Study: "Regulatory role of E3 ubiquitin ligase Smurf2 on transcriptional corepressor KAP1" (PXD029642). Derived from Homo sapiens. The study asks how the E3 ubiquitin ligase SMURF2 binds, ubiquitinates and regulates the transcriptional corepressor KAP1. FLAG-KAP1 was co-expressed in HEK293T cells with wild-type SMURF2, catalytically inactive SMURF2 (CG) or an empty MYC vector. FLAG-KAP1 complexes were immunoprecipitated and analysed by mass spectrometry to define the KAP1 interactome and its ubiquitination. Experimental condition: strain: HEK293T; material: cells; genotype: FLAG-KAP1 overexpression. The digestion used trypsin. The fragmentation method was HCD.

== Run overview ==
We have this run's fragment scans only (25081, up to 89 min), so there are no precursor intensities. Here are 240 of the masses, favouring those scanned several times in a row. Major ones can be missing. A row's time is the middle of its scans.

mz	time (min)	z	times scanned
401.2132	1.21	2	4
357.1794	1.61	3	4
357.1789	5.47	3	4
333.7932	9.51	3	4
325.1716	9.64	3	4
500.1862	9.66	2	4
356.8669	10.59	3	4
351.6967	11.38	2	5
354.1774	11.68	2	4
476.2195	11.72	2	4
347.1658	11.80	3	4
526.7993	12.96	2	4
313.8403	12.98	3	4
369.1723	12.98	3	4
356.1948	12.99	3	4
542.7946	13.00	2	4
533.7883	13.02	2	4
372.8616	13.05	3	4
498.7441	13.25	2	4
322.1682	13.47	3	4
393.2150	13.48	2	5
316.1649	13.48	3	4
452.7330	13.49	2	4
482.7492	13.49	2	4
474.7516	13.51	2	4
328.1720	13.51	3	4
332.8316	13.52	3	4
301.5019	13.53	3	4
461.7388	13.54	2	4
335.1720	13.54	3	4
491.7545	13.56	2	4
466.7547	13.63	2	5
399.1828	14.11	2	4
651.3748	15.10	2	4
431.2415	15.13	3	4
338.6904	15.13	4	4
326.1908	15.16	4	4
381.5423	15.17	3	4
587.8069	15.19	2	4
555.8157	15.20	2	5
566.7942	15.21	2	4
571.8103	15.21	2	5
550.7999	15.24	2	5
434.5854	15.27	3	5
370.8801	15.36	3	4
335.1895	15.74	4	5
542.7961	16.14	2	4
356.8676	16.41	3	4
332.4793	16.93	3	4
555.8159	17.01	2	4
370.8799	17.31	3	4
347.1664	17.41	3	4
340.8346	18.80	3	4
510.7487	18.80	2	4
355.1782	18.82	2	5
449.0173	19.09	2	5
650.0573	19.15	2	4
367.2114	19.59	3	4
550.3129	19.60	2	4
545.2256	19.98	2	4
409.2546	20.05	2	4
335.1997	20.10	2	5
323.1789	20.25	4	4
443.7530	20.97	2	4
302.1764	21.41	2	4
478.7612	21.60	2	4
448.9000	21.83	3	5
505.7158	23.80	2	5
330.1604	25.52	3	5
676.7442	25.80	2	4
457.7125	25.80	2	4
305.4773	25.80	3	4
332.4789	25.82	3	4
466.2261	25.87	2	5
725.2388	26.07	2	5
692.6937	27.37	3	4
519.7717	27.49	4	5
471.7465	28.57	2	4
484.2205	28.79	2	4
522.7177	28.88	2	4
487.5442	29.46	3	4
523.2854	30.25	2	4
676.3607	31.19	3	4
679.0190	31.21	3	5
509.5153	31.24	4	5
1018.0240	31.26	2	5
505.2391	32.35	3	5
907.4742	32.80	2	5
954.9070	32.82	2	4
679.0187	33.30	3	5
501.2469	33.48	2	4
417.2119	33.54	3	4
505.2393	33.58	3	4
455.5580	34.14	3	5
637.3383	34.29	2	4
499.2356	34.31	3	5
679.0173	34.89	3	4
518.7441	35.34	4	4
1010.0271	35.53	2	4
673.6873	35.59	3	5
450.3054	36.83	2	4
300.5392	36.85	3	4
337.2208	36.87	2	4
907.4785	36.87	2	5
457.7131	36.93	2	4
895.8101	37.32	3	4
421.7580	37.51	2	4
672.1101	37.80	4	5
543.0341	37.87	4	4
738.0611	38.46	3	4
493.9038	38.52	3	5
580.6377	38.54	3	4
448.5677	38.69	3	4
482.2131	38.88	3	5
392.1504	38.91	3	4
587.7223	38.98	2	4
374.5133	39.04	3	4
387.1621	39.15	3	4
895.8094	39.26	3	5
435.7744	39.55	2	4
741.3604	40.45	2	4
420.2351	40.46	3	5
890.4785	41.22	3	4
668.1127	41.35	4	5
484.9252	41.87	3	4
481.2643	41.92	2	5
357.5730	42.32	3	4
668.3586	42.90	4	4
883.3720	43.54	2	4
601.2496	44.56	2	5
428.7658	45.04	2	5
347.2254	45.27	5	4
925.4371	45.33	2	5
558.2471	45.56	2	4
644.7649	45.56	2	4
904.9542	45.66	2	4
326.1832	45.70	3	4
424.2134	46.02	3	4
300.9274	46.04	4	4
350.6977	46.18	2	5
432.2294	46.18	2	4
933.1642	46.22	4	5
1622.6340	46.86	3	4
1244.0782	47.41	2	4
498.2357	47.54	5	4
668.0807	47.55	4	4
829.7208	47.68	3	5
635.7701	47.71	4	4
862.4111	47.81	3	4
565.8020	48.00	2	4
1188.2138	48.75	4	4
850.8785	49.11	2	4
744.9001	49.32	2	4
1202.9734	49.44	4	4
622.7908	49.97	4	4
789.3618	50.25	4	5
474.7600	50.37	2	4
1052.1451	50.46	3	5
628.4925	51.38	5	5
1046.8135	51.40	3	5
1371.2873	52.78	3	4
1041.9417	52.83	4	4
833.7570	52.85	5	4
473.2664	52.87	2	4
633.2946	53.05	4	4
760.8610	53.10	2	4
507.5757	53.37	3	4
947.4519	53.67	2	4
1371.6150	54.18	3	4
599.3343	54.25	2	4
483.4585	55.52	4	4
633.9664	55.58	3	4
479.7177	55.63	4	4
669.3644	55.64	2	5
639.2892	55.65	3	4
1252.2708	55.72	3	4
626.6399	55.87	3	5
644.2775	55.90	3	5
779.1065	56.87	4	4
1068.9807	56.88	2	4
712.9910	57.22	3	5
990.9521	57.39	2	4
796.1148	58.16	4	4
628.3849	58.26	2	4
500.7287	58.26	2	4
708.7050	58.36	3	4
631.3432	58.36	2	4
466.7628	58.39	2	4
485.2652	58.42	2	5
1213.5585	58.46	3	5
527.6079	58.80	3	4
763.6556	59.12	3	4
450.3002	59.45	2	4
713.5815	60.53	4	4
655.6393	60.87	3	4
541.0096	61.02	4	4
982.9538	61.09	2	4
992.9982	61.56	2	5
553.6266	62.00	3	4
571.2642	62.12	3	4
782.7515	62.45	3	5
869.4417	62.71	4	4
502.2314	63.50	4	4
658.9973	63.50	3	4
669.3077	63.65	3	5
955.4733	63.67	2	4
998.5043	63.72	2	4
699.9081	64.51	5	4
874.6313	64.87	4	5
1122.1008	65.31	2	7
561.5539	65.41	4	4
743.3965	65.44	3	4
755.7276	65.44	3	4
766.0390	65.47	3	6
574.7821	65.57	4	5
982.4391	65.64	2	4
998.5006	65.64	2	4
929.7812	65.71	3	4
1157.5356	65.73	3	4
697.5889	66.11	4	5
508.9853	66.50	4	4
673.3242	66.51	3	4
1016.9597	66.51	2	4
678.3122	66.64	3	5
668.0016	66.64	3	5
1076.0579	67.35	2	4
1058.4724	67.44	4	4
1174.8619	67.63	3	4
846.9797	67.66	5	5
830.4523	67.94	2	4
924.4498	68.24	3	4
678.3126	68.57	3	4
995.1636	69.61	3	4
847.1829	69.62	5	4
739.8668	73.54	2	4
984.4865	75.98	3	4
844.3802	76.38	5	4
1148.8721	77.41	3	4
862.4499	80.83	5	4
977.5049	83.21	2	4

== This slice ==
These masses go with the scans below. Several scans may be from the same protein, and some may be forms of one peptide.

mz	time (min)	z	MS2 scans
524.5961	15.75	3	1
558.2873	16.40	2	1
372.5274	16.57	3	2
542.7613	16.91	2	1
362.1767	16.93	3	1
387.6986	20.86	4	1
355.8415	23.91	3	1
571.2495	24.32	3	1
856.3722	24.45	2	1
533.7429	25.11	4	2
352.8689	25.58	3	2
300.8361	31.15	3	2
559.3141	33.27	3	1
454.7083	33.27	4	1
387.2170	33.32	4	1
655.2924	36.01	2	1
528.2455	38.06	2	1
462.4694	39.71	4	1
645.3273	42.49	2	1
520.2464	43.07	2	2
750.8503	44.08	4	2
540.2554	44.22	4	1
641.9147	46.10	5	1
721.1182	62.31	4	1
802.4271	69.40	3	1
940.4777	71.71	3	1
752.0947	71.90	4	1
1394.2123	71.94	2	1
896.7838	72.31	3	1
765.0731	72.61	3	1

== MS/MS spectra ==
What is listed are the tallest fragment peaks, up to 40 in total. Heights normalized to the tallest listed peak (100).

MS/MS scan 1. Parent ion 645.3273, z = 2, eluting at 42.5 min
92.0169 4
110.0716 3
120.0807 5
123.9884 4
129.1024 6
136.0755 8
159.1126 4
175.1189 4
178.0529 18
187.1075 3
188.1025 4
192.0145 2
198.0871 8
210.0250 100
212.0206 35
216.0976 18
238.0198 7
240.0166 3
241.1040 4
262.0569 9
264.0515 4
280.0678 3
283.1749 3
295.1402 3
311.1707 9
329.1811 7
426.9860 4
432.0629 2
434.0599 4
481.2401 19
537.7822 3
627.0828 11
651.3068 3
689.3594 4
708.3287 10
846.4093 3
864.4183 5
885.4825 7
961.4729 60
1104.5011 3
Proposed peptide: NTLPGVGPYESR (near certain, 99%)
Explained peaks:
imm. Y	136.0755
y1	175.1189
a2	188.1025
b2-H2O	198.0871
b2	216.0976
b3-H2O	311.1707
b3	329.1811
y9^2	481.2401
y10^2	537.7822
y5	651.3068
y6	708.3287
y8-H2O	846.4093
y8	864.4183
y9	961.4729

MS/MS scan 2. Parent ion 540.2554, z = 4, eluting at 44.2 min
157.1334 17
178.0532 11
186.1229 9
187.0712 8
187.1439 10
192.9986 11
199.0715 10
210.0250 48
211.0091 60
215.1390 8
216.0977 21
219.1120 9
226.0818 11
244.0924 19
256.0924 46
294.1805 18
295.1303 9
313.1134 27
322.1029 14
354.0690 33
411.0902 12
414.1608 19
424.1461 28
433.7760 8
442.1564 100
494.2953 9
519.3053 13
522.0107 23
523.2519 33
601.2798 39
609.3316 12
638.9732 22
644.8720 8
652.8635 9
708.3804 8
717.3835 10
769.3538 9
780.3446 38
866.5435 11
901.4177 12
Proposed peptide: NEIGGKPFKC(cam)EEC(cam)DSIFK (very likely, 90%)
Explained peaks:
a2	216.0977
b2-H2O	226.0818
b2	244.0924
y2	294.1805
y4	494.2953
y15^3	601.2798
y16^3	638.9732
y6	769.3538
y12^2	780.3446
y15^2	901.4177

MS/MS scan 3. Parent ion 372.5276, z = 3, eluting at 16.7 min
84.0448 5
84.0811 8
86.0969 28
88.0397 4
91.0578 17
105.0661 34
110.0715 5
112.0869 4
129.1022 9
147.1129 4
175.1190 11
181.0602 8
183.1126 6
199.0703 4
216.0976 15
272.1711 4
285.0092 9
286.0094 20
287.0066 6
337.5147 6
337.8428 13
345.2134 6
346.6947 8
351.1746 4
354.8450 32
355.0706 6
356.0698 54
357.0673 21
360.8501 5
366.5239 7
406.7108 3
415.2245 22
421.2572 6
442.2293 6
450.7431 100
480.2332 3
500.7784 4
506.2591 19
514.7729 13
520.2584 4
Proposed peptide: SQAHRDFVR (near certain, 99%)
Explained peaks:
imm. Q-NH3	84.0448
imm. D	88.0397
imm. H	110.0715
imm. R-NH3	112.0869
y1	175.1190
b2-NH3	199.0703
b2	216.0976
y5^2	346.6947
precursor-H2O^3	366.5239
y6-NH3^2	406.7108
y6^2	415.2245
y3	421.2572
y7-NH3^2	442.2293
y7^2	450.7431
int. AHRD	480.2332
y8-NH3^2	506.2591
y8^2	514.7729

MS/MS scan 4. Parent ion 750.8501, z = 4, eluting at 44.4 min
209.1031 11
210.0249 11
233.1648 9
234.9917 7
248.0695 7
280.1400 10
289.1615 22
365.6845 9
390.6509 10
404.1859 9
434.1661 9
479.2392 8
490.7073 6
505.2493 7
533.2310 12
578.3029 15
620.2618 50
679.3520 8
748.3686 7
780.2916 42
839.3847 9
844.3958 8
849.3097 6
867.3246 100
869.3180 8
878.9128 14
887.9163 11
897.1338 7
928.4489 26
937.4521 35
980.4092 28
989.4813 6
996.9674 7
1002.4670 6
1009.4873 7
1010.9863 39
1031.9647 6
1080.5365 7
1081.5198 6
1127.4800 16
Proposed peptide: AHAAQVTC(cam)VAASPHK(carb)DSVFLSC(cam)SEDNR (very likely, 90%)
Explained peaks:
b2	209.1031
int. SC(cam)	248.0695
b3	280.1400
y2	289.1615
y6^2	390.6509
y3	404.1859
y7^2	434.1661
b5	479.2392
y8^2	490.7073
b10^2	505.2493
y4	533.2310
b6	578.3029
y5	620.2618
b7	679.3520
y6	780.2916
b8	839.3847
b16^2	844.3958
y7-H2O	849.3097
y7	867.3246
b17-H2O^2	878.9128
b17^2	887.9163
b18-H2O^2	928.4489
b18^2	937.4521
y8	980.4092
b19-NH3^2	1002.4670
b10	1009.4873
b19^2	1010.9863
y18^2	1031.9647
y9	1127.4800

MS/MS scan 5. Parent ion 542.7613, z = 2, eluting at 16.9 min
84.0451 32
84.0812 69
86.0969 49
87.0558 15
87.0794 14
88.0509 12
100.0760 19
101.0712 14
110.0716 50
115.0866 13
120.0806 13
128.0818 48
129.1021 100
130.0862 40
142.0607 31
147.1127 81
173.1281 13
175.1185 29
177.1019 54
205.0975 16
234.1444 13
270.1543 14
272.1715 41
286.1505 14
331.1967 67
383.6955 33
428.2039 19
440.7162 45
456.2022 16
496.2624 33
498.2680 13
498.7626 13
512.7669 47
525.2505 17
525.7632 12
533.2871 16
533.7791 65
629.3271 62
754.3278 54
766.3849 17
Proposed peptide: GFNHSPNPSK (near certain, 99%)
Explained peaks:
imm. K-NH3	84.0812
imm. N	87.0558
imm. H	110.0716
imm. F	120.0806
y1-H2O	129.1021
y1-NH3	130.0862
y1	147.1127
a2	177.1019
b2	205.0975
y2	234.1444
y3	331.1967
y7^2	383.6955
a4	428.2039
y8^2	440.7162
b4	456.2022
y6	629.3271
b7	754.3278
y7	766.3849

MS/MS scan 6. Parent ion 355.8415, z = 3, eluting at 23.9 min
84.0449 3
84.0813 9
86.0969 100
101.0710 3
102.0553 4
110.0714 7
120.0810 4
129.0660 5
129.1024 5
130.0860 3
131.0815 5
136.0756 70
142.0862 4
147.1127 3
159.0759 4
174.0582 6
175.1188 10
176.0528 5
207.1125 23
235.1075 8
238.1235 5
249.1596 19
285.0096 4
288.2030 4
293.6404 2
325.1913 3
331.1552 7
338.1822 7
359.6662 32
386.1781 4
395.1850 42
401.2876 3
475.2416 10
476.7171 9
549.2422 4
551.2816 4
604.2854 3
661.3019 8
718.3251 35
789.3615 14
Proposed peptide: IYAGGEHYR (near certain, 99%)
Explained peaks:
imm. E-H2O	84.0449
imm. L/I	86.0969
int. AG-CO	101.0710
imm. E	102.0553
imm. H	110.0714
int. AG	129.0660
imm. Y	136.0756
y1	175.1188
int. YA-CO	207.1125
int. YA	235.1075
y3^2	238.1235
a2	249.1596
y4-H2O^2	293.6404
y5^2	331.1552
y2	338.1822
y6^2	359.6662
y7-H2O^2	386.1781
y7^2	395.1850
y3	475.2416
y8^2	476.7171
y4	604.2854
y5	661.3019
y6	718.3251
y7	789.3615

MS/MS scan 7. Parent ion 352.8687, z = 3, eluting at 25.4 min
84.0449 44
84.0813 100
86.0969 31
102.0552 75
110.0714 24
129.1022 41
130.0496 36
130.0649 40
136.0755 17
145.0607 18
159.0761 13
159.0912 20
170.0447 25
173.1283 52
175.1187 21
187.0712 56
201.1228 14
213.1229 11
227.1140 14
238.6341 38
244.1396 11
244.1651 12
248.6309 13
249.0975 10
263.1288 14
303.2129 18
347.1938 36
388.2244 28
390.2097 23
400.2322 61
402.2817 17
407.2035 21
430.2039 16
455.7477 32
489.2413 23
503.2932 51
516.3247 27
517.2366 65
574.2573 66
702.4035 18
Proposed peptide: KEPWNVKR (near certain, 99%)
Explained peaks:
imm. E-H2O	84.0449
imm. K-NH3	84.0813
imm. E	102.0552
imm. W	159.0912
y1	175.1187
y2	303.2129
precursor-NH3^3	347.1938
y6^2	400.2322
y3	402.2817
y7-H2O^2	455.7477
y4	516.3247
y5	702.4035

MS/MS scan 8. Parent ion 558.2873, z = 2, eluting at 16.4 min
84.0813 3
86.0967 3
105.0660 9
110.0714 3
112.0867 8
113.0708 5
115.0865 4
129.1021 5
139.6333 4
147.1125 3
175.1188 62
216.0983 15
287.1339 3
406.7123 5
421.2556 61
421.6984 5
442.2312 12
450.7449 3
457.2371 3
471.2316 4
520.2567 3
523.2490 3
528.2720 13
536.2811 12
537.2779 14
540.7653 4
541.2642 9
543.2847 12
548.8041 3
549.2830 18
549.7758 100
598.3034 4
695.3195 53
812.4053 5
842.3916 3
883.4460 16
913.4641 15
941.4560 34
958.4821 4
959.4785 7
The same neutral mass as scan 3, in a different charge state and at about the same time. The peaks in common include scan 3's b2, y1, y3 and y7^2.
Proposed peptide: SQAHRDFVR (near certain, 99%)
Explained peaks:
imm. H	110.0714
imm. R-NH3	112.0867
y1	175.1188
b2	216.0983
b3	287.1339
y6-NH3^2	406.7123
y3	421.2556
b7^2	421.6984
y7-NH3^2	442.2312
y7^2	450.7449
b8^2	471.2316
y4	536.2811
precursor-H2O^2	549.2830
precursor-NH3^2	549.7758
b6	695.3195
y6-NH3	812.4053
b7	842.3916
y7-NH3	883.4460
a8	913.4641
b8	941.4560

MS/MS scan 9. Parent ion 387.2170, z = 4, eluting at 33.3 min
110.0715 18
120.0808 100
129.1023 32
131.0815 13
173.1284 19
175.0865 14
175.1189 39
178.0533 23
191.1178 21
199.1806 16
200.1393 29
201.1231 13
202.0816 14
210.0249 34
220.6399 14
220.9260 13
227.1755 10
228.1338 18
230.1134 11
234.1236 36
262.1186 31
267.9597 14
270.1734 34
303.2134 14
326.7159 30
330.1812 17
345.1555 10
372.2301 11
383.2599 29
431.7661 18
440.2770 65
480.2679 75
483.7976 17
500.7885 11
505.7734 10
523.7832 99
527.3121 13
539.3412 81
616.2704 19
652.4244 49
Proposed peptide: NFTQSSNLIVHKR as its M+2 isotope (near certain, 99%)
Explained peaks:
imm. H	110.0715
imm. F	120.0808
y1	175.1189
int. LI-CO	199.1806
int. NL-CO	200.1393
int. SN	202.0816
y3^2	220.6399
int. LI	227.1755
int. NL	228.1338
int. TQ	230.1134
a2	234.1236
b2	262.1186
y4^2	270.1734
y2	303.2134
y5^2	326.7159
b3-H2O	345.1555
y6^2	383.2599
y7-NH3^2	431.7661
y3	440.2770
y8^2	483.7976
y9^2	527.3121
y4	539.3412
y5	652.4244

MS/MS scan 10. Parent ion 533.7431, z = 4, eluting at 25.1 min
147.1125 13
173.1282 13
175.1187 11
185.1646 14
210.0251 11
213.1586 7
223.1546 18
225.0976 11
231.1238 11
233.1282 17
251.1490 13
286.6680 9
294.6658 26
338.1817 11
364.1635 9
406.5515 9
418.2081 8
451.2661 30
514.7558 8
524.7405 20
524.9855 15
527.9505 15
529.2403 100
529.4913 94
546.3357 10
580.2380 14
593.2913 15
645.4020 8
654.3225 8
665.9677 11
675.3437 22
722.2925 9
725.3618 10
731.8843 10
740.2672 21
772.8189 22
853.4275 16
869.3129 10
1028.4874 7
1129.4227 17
Proposed peptide: HSIIHTGEKPYEC(cam)SEC(cam)GK (near certain, 99%)
Explained peaks:
y1	147.1125
int. IH-CO	223.1546
b2	225.0976
int. IH	251.1490
b5^2	294.6658
b3	338.1817
y3	364.1635
b4	451.2661
precursor-H2O^4	529.2403
precursor-NH3^4	529.4913
y5	580.2380
y12^2	722.2925
y6	740.2672
y13^2	772.8189
y7	869.3129
y9	1129.4227

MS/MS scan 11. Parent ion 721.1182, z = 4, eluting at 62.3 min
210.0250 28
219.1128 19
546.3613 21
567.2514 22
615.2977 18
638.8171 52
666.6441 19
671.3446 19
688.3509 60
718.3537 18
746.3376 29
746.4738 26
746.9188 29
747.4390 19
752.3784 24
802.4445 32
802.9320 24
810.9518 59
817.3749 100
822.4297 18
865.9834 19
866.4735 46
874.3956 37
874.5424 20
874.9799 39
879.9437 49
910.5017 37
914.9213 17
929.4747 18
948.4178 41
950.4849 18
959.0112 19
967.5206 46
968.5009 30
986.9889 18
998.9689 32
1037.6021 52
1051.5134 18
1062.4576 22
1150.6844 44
Proposed peptide: LKEEDMAMNAQQDNILYQTVTGLKK (near certain, 99%)
Explained peaks:
y5	546.3613
b10^2	567.2514
b5	615.2977
b6	746.3376
y7	746.4738
y13^2	746.9188
y14-NH3^2	802.4445
y14^2	810.9518
b7	817.3749
y15-NH3^2	866.4735
y8	874.5424
y15^2	874.9799
y16^2	910.5017
b8	948.4178
y17-NH3^2	959.0112
y17^2	967.5206
y9	1037.6021
b9	1062.4576
y10	1150.6844

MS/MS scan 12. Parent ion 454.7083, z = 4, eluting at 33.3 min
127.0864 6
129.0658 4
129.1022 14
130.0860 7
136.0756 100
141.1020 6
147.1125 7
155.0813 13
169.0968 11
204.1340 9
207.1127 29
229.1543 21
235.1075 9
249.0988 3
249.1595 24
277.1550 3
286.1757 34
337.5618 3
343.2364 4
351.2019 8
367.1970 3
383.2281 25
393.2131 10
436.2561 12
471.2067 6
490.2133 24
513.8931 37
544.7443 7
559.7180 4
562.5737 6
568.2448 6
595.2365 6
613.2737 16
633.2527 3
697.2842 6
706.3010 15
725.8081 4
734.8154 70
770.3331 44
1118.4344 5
Compared with scan 6, the neutral mass is about 750.30 Da heavier. Moved by the same mass, divided by the ion's charge: that scan's y3^2 to 613.2737 (y9^2 here), y5^2 to 706.3010 (y11^2 here), y6^2 to 734.8154 (y12^2 here), y7^2 to 770.3331 (y13^2 here).
Proposed peptide: IYAGGEHYRC(cam)EEFGK (near certain, 99%)
Explained peaks:
int. AG	129.0658
y1-H2O	129.1022
y1-NH3	130.0860
imm. Y	136.0756
y1	147.1125
y2	204.1340
int. YA-CO	207.1127
int. YA	235.1075
a2	249.1595
b2	277.1550
y3	351.2019
y11^3	471.2067
y12^3	490.2133
y13^3	513.8931
y8^2	544.7443
y14^3	568.2448
y9^2	613.2737
y11^2	706.3010
y12-H2O^2	725.8081
y12^2	734.8154
y13^2	770.3331

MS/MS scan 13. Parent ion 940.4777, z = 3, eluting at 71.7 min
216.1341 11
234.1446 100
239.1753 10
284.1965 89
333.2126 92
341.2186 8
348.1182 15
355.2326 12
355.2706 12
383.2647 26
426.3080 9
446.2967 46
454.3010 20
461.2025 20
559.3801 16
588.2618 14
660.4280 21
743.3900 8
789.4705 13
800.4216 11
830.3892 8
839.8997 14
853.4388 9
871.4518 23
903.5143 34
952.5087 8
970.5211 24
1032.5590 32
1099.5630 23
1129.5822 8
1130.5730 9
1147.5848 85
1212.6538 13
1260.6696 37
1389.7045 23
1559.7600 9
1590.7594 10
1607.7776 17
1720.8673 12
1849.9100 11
Proposed peptide: GILVASDSGAVELW(diox)ELDENETLIVSK (very likely, 90%)
Explained peaks:
y2-H2O	216.1341
y2	234.1446
b3	284.1965
y3	333.2126
int. W(diox)E	348.1182
a4	355.2706
b4	383.2647
a5	426.3080
y4	446.2967
b5	454.3010
int. ELW(diox)	461.2025
y5	559.3801
y6	660.4280
b8	743.3900
y7	789.4705
b9	800.4216
b10-H2O	853.4388
b10	871.4518
y8	903.5143
b11-H2O	952.5087
b11	970.5211
y9	1032.5590
b12	1099.5630
y10-H2O	1129.5822
y10	1147.5848
b13	1212.6538
y11	1260.6696
y12	1389.7045
b15	1559.7600
y13-NH3	1590.7594
y13	1607.7776
y14	1720.8673
y15	1849.9100

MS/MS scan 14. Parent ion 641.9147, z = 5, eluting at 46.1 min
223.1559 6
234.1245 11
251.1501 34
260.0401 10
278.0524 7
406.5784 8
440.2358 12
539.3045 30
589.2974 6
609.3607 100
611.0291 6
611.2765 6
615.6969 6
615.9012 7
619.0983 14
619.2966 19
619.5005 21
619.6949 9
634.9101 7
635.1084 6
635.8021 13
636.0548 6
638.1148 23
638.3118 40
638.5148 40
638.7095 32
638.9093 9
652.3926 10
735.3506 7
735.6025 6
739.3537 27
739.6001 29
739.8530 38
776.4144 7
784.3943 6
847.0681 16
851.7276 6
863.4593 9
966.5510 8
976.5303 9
Proposed peptide: MSYAEKPDEITKDEWMEKLNNLHVQR as its M+1 isotope (toss-up, 55%)
Explained peaks:
y4	539.3045
precursor-H2O^5	638.1148
precursor-NH3^5	638.3118
precursor-NH3^5 13C	638.5148
precursor-NH3^5 13C2	638.7095
precursor-NH3^5 13C3	638.9093
y5	652.3926
b21^3	851.7276
y7-NH3	863.4593
y8-NH3	976.5303

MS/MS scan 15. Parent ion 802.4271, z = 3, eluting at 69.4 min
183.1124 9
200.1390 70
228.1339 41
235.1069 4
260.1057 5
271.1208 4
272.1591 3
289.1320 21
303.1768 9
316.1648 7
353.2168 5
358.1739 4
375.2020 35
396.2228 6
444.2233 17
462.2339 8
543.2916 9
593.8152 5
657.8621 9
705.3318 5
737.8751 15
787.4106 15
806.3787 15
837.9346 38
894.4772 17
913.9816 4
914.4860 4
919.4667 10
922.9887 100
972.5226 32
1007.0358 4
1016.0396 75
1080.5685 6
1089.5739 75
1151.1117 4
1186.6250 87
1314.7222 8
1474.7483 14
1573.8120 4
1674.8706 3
Proposed peptide: NLFSVGLTVC(cam)KPGLITC(cam)LEQR (near certain, 99%)
Explained peaks:
a2	200.1390
b2	228.1339
int. FS	235.1069
int. VC(cam)	260.1057
int. GLT	272.1591
int. C(cam)K	289.1320
y2	303.1768
b3-NH3	358.1739
b3	375.2020
b4-H2O	444.2233
b4	462.2339
b5-H2O	543.2916
y10^2	593.8152
y11^2	657.8621
y5	705.3318
y12^2	737.8751
y13^2	787.4106
y6	806.3787
y14^2	837.9346
y15^2	894.4772
y16-H2O^2	913.9816
y16-H2O^2 13C	914.4860
y7	919.4667
y16^2	922.9887
y17^2	972.5226
y18-H2O^2	1007.0358
y18^2	1016.0396
y19-H2O^2	1080.5685
y9	1089.5739
y10	1186.6250
y11	1314.7222
y12	1474.7483
y13	1573.8120
y14	1674.8706

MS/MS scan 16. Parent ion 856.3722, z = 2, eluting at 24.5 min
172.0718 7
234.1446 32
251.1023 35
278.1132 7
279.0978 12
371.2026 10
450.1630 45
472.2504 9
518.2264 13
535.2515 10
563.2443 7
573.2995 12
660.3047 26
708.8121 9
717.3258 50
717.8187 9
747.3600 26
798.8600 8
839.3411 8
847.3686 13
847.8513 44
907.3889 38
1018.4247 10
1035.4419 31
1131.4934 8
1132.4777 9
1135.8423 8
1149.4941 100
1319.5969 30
Proposed peptide: DYNGLNQC(cam)SSTTHSK (near certain, 99%)
Explained peaks:
int. NG	172.0718
y2	234.1446
a2	251.1023
int. YN	278.1132
b2	279.0978
y3	371.2026
b4	450.1630
y4	472.2504
y9^2	518.2264
a5	535.2515
b5	563.2443
y5	573.2995
y12^2	660.3047
y13-NH3^2	708.8121
y13^2	717.3258
y7	747.3600
y14^2	798.8600
precursor-H2O^2	847.3686
precursor-NH3^2	847.8513
y8	907.3889
y9-NH3	1018.4247
y9	1035.4419
y10-H2O	1131.4934
y10-NH3	1132.4777
y10	1149.4941
y12	1319.5969

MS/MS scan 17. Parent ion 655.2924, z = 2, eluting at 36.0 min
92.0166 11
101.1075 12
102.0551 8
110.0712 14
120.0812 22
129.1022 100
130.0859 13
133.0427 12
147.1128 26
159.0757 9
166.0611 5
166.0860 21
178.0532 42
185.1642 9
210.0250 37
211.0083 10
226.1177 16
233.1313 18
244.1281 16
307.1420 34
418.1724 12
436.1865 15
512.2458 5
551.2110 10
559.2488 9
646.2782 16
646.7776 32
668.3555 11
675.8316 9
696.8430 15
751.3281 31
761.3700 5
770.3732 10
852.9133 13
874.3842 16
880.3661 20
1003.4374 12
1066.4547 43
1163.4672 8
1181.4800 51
Proposed peptide: KDWESLDEC(cam)K (near certain, 99%)
Explained peaks:
a1	101.1075
imm. E	102.0551
y1-H2O	129.1022
y1-NH3	130.0859
imm. C(cam)	133.0427
y1	147.1128
b2-H2O	226.1177
b2	244.1281
y2	307.1420
y3-H2O	418.1724
y3	436.1865
y4	551.2110
b4	559.2488
b5	646.2782
precursor-NH3^2	646.7776
y6	751.3281
b7	874.3842
y7	880.3661
b8	1003.4374
y8	1066.4547
b9	1163.4672
y9	1181.4800

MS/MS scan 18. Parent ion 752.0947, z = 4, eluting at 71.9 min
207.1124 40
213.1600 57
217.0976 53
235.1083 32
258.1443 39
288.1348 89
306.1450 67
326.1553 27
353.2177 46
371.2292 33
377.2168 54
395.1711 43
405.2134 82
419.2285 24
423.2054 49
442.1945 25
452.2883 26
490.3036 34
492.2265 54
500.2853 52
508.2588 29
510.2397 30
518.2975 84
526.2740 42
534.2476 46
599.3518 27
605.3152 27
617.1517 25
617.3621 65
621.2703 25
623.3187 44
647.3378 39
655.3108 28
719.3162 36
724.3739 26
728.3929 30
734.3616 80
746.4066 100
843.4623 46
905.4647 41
Proposed peptide: no peptide assigned

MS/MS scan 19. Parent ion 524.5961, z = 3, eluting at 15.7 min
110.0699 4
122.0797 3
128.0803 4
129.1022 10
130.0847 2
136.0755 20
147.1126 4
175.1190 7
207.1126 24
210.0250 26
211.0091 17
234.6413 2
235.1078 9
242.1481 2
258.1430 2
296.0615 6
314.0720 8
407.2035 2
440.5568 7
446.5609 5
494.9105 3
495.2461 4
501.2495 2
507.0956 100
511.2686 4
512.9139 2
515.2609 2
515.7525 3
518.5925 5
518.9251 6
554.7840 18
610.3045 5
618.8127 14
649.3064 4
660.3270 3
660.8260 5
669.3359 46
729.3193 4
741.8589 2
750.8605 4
Proposed peptide: AYTQSSHLSEHRR (near certain, 99%)
Explained peaks:
imm. H	110.0699
imm. Y	136.0755
y1	175.1190
a2	207.1126
y3^2	234.6413
b2	235.1078
y11^3	446.5609
y8^2	511.2686
precursor-H2O^3	518.5925
precursor-H2O^3 13C	518.9251
y9^2	554.7840
y10-NH3^2	610.3045
y10^2	618.8127
y11-H2O^2	660.3270
y11-NH3^2	660.8260
y11^2	669.3359
y12-H2O^2	741.8589

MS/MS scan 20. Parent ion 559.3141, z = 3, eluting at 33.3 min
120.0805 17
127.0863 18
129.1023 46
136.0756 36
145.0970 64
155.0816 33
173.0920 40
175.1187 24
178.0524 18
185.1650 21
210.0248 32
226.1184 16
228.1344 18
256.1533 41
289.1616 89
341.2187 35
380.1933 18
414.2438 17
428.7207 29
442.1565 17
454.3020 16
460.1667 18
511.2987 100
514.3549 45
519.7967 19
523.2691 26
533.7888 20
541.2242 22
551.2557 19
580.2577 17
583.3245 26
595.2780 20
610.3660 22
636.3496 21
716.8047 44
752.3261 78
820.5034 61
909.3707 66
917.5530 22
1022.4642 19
Proposed peptide: M(ox)RKETPPPLVPPAAR (very likely, 90%)
Explained peaks:
y1	175.1187
y5^2	256.1533
b6^2	380.1933
y4	414.2438
b7^2	428.7207
y5	511.2987
b9^2	533.7888
b10^2	583.3245
y6	610.3660
y8	820.5034
y9	917.5530

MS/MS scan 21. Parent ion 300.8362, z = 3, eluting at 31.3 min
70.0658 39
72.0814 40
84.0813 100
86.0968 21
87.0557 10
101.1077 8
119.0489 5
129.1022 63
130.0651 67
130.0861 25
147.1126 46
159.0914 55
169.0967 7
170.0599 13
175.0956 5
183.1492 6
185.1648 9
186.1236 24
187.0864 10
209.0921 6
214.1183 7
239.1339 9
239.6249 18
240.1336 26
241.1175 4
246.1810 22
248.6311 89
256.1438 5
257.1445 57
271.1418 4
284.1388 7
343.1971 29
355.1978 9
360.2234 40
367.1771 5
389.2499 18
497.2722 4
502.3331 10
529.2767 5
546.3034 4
Compared with scan 7, this peptide measures about 156.10 Da lighter. Moved by the same mass: scan 7's y2 to 147.1126 (y1 here), y3 to 246.1810 (y2 here), y4 to 360.2234 (y3 here), y5 to 546.3034 (y4 here).
Proposed peptide: KEPWNVK (near certain, 99%)
Explained peaks:
imm. P	70.0658
imm. V	72.0814
imm. K-NH3	84.0813
imm. N	87.0557
a1	101.1077
y1-H2O	129.1022
y1-NH3	130.0861
y1	147.1126
imm. W	159.0914
b3-H2O^2	169.0967
b2-H2O	240.1336
b2-NH3	241.1175
y2	246.1810
b4^2	271.1418
y3-NH3	343.1971
b3	355.1978
y3	360.2234
y4-NH3	529.2767
y4	546.3034

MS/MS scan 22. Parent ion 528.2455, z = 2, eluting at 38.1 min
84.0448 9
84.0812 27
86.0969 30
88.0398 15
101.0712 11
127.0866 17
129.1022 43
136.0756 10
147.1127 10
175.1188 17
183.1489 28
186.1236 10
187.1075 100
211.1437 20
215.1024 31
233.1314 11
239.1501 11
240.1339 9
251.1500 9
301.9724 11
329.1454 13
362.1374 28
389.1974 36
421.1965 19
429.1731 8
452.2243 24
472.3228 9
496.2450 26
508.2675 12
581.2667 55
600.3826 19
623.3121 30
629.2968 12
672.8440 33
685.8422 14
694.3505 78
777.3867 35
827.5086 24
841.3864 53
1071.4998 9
Proposed peptide: DVM(ox)LENYR (near certain, 99%)
Explained peaks:
imm. E-H2O	84.0448
imm. L/I	86.0969
a1	88.0398
imm. Y	136.0756
y1	175.1188
a2	187.1075
b2	215.1024
b3	362.1374
y6-CH4SO^2	389.1974
y6^2	421.1965
y3	452.2243
precursor-CH4SO^2	496.2450
y4	581.2667
y5	694.3505
y6-CH4SO	777.3867
y6	841.3864

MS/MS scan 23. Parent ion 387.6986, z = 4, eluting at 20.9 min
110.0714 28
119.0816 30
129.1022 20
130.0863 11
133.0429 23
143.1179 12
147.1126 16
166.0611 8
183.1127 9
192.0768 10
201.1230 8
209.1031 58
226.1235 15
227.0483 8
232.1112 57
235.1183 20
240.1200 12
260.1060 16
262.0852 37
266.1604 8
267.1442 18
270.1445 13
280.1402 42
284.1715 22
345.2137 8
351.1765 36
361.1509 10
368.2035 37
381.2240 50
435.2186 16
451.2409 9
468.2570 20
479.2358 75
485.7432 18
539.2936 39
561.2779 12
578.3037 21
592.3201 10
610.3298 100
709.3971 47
Compared with scan 4, the neutral mass is about 1452.61 Da lighter. Recurring here: scan 4's b2, b3, b5 and b6.
Proposed peptide: AHAAQVTC(cam)VAASPHK (near certain, 99%)
Explained peaks:
imm. H	110.0714
y1-H2O	129.1022
y1-NH3	130.0863
imm. C(cam)	133.0429
y1	147.1126
int. VT-H2O	183.1127
int. VT	201.1230
b2	209.1031
int. C(cam)V-CO	232.1112
int. PH	235.1183
b5^2	240.1200
int. C(cam)V	260.1060
int. TC(cam)	262.0852
y2-H2O	266.1604
y2-NH3	267.1442
b3	280.1402
y2	284.1715
b4	351.1765
int. VTC(cam)	361.1509
y3	381.2240
y8^2	435.2186
a5	451.2409
y4	468.2570
b5	479.2358
y9^2	485.7432
y5	539.2936
b6-NH3	561.2779
b6	578.3037
y6-H2O	592.3201
y6	610.3298
y7	709.3971

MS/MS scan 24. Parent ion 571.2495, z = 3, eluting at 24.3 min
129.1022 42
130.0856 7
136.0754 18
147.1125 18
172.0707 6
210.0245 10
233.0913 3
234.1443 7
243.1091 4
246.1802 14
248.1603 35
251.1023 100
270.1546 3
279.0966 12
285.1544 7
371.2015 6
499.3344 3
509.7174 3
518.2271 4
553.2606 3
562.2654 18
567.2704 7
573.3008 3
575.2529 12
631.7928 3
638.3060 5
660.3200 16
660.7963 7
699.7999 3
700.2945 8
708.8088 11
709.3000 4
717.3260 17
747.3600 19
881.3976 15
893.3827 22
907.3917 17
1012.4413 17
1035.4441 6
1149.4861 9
The same neutral mass as scan 16, in a different charge state and at about the same time. The peaks in common include that scan's y3, y5, y7, y8, y9, y9^2, y10 and y13^2.
Proposed peptide: DYNGLNQC(cam)SSTTHSK (near certain, 99%)
Explained peaks:
y1-H2O	129.1022
y1-NH3	130.0856
imm. Y	136.0754
y1	147.1125
int. NG	172.0707
y2	234.1443
int. NQ	243.1091
a2	251.1023
b2	279.0966
int. NGL	285.1544
y3	371.2015
y9-NH3^2	509.7174
y9^2	518.2271
y5	573.3008
y10^2	575.2529
y11^2	631.7928
y6	660.3200
y13-NH3^2	708.8088
y13^2	717.3260
y7	747.3600
y8	907.3917
y9	1035.4441
y10	1149.4861

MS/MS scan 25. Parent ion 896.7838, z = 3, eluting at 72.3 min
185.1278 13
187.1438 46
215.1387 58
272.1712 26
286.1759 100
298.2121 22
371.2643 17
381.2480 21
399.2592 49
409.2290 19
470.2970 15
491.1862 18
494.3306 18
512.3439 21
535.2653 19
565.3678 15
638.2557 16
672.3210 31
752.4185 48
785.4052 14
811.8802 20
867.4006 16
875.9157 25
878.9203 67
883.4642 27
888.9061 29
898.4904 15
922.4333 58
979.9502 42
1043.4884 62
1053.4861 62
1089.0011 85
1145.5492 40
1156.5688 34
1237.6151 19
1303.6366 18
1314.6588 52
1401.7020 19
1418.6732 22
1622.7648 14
Proposed peptide: TLALLAFDSPEESPFGDLLHTMQR (near certain, 99%)
Explained peaks:
int. LA	185.1278
a2	187.1438
b2	215.1387
b3	286.1759
int. LAL	298.2121
a4	371.2643
b4-H2O	381.2480
b4	399.2592
b5-H2O	494.3306
b5	512.3439
y4	535.2653
b6-H2O	565.3678
y5	672.3210
y6	785.4052
y15^2	878.9203
y7	898.4904
y16^2	922.4333
y17^2	979.9502
y18^2	1053.4861
y19^2	1089.0011
y20^2	1145.5492
y22^2	1237.6151
y11	1314.6588
y12	1401.7020

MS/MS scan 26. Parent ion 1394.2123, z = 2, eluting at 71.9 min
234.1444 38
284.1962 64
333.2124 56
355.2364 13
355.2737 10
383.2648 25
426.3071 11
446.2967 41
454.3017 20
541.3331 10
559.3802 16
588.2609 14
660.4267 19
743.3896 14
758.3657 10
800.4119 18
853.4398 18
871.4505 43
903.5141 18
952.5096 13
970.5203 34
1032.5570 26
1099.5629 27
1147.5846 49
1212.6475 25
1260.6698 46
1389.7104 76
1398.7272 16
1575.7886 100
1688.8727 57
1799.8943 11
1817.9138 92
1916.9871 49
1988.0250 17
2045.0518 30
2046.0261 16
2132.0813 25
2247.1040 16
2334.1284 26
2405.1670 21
Compared with scan 13, this peptide measures about 32.00 Da lighter. The peaks in common include scan 13's y4, y5, y6, y8, y9, y10, y11 and y12. Shifted by that mass: that scan's y13 to 1575.7886, y14 to 1688.8727, y15 to 1817.9138.
Proposed peptide: GILVASDSGAVELWELDENETLIVSK (near certain, 99%)
Explained peaks:
y2	234.1444
b3	284.1962
y3	333.2124
b4	383.2648
a5	426.3071
y4	446.2967
b5	454.3017
b6	541.3331
y5	559.3802
y6	660.4267
b8	743.3896
b9	800.4119
b10-H2O	853.4398
b10	871.4505
y8	903.5141
b11-H2O	952.5096
b11	970.5203
y9	1032.5570
b12	1099.5629
y10	1147.5846
b13	1212.6475
y11	1260.6698
y12	1389.7104
b14	1398.7272
y13	1575.7886
y14	1688.8727
y15-H2O	1799.8943
y15	1817.9138
y16	1916.9871
y17	1988.0250
y18	2045.0518
y19	2132.0813
y20	2247.1040
y21	2334.1284
y22	2405.1670

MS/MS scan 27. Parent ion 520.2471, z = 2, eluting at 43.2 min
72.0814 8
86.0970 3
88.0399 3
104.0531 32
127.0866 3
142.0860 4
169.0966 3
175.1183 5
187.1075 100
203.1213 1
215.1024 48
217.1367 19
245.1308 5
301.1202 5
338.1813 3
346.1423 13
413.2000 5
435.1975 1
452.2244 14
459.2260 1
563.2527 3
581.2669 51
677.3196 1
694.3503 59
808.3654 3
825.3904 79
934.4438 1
Compared with scan 22, the neutral mass is about 16.00 Da lighter. Shared peaks include scan 22's b2, y1, y3, y4 and y5. Moved by the same mass, divided by the ion's charge: scan 22's b3 to 346.1423, y6 to 825.3904, y6^2 to 413.2000.
Proposed peptide: DVMLENYR (near certain, 99%)
Explained peaks:
imm. V	72.0814
imm. L/I	86.0970
a1	88.0399
imm. M	104.0531
y1	175.1183
a2	187.1075
b2	215.1024
int. ML-CO	217.1367
int. ML	245.1308
y2	338.1813
b3	346.1423
y6^2	413.2000
y3-NH3	435.1975
y3	452.2244
b4	459.2260
y4-H2O	563.2527
y4	581.2669
y5-NH3	677.3196
y5	694.3503
y6-NH3	808.3654
y6	825.3904

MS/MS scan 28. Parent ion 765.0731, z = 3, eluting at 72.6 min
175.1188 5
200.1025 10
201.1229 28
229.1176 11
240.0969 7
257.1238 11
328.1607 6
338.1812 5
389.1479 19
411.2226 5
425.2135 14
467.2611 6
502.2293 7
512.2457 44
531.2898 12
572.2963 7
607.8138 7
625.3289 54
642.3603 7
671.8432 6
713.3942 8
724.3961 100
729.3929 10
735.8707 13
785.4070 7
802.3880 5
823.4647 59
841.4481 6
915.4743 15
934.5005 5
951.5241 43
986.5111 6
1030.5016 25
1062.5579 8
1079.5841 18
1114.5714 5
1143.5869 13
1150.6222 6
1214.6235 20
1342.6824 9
Proposed peptide: DIC(cam)IKVWDLAQQVVLSSYR (near certain, 99%)
Explained peaks:
y1	175.1188
int. AQ	200.1025
a2	201.1229
b2	229.1176
int. QQ	257.1238
int. AQQ	328.1607
y2	338.1812
b3	389.1479
y3	425.2135
y8-H2O^2	467.2611
b4	502.2293
y4	512.2457
y9-H2O^2	531.2898
b9^2	572.2963
b10^2	607.8138
y5	625.3289
b11^2	671.8432
y6	724.3961
b6	729.3929
b12^2	735.8707
b13^2	785.4070
y7	823.4647
b7	915.4743
y8-NH3	934.5005
y8	951.5241
b8	1030.5016
y9-NH3	1062.5579
y9	1079.5841
b9	1143.5869
y10	1150.6222
b10	1214.6235
b11	1342.6824

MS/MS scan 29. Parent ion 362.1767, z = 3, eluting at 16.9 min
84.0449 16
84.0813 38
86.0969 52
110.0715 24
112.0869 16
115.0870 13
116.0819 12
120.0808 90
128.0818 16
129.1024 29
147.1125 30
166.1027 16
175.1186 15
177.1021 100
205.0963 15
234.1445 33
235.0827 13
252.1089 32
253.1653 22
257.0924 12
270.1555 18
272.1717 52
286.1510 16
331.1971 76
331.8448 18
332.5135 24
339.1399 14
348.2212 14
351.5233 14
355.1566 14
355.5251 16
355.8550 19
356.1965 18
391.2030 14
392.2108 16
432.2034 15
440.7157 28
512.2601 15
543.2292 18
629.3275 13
The same neutral mass as scan 5, at another charge and at about the same time. Recurring here: scan 5's b2, y1, y2, y3, y6 and y8^2.
Proposed peptide: GFNHSPNPSK (near certain, 99%)
Explained peaks:
imm. K-NH3	84.0813
imm. H	110.0715
imm. F	120.0808
y1-H2O	129.1024
y1	147.1125
y3^2	166.1027
a2	177.1021
b2	205.0963
y2	234.1445
int. NH	252.1089
y3	331.1971
int. NHS	339.1399
y8-NH3^2	432.2034
y8^2	440.7157
b5	543.2292
y6	629.3275

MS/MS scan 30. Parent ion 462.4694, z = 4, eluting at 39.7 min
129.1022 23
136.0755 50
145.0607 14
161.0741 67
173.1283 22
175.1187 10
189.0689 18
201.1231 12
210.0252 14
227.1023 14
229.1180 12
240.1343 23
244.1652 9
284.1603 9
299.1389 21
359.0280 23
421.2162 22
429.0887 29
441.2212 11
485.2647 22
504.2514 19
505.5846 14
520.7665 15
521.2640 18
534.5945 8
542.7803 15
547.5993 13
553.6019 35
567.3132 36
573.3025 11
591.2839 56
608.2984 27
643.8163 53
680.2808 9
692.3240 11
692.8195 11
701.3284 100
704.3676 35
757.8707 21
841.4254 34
Proposed peptide: GMGSLDAMDKHLSSQNR (near certain, 99%)
Explained peaks:
int. GS	145.0607
a2	161.0741
int. SL-CO	173.1283
y1	175.1187
b2	189.0689
int. SL	201.1231
int. LD	229.1180
y7^2	421.2162
y8^2	485.2647
y4	504.2514
y13^3	505.5846
y14^3	534.5945
y9^2	542.7803
y15^3	553.6019
y5	591.2839
y10^2	608.2984
y11^2	643.8163
y12-H2O^2	692.3240
y12-NH3^2	692.8195
y12^2	701.3284
y6	704.3676
y13^2	757.8707
y7	841.4254

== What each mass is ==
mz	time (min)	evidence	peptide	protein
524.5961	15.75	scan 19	AYTQSSHLSEHRR	ZNF195
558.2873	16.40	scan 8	SQAHRDFVR	WDR77
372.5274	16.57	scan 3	SQAHRDFVR	WDR77
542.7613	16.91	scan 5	GFNHSPNPSK	ZNF195
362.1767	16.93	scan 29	GFNHSPNPSK	ZNF195
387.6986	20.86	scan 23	AHAAQVTC(cam)VAASPHK	WDR77
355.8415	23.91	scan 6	IYAGGEHYR	ZNF195
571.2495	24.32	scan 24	DYNGLNQC(cam)SSTTHSK	ZNF195
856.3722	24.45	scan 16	DYNGLNQC(cam)SSTTHSK	ZNF195
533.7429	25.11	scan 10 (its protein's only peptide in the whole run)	HSIIHTGEKPYEC(cam)SEC(cam)GK	ZNF543 (or a close relative) (rests on one peptide)
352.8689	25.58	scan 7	KEPWNVKR	ZNF195 (or a close relative)
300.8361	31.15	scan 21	KEPWNVK	ZNF195 (or a close relative)
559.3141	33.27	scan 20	M(ox)RKETPPPLVPPAAR	WDR77
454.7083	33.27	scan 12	IYAGGEHYRC(cam)EEFGK	ZNF195
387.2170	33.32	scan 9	NFTQSSNLIVHKR as its M+2 isotope	ZNF195
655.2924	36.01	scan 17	KDWESLDEC(cam)K	ZNF195
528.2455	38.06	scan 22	DVM(ox)LENYR	ZNF195 (or a close relative)
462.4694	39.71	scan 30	GMGSLDAMDKHLSSQNR	IMPDH2
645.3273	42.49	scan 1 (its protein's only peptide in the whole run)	NTLPGVGPYESR	ZNF799 (rests on one peptide)
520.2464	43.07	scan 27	DVMLENYR	ZNF195 (or a close relative)
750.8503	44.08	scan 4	AHAAQVTC(cam)VAASPHK(carb)DSVFLSC(cam)SEDNR	WDR77
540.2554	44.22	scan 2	NEIGGKPFKC(cam)EEC(cam)DSIFK	ZNF195
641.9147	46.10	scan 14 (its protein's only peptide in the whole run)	MSYAEKPDEITKDEWMEKLNNLHVQR as its M+1 isotope (uncertain)	GID8, if the peptide is right (rests on one peptide)
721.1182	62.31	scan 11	LKEEDMAMNAQQDNILYQTVTGLKK	RIOK1
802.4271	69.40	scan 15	NLFSVGLTVC(cam)KPGLITC(cam)LEQR	ZNF195
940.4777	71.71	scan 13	GILVASDSGAVELW(diox)ELDENETLIVSK	WDR77
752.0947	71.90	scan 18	no label	-
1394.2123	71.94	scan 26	GILVASDSGAVELWELDENETLIVSK	WDR77
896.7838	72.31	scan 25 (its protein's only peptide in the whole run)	TLALLAFDSPEESPFGDLLHTMQR	GID8 (rests on one peptide)
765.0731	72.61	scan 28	DIC(cam)IKVWDLAQQVVLSSYR	WDR77

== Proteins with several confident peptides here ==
- Scans 2, 5, 6, 7, 9, 12, 15, 16, 17, 19, 21, 22, 24, 27 and 29: 12 peptides of Zinc finger protein 195 (ZNF195, O14628). These scans cover residues 31-67, 187-196, 200-214, 320-334, 390-399, 403-420, 446-458 and 530-542 of its 629 residues. 3 of the peptides could also come from a close relative.
- Scans 3, 4, 8, 13, 20, 23, 26 and 28: 6 peptides of Methylosome protein WDR77 (WDR77, Q9BQA1). These scans cover residues 1-15, 93-118, 146-191 and 293-301 of its 342 residues.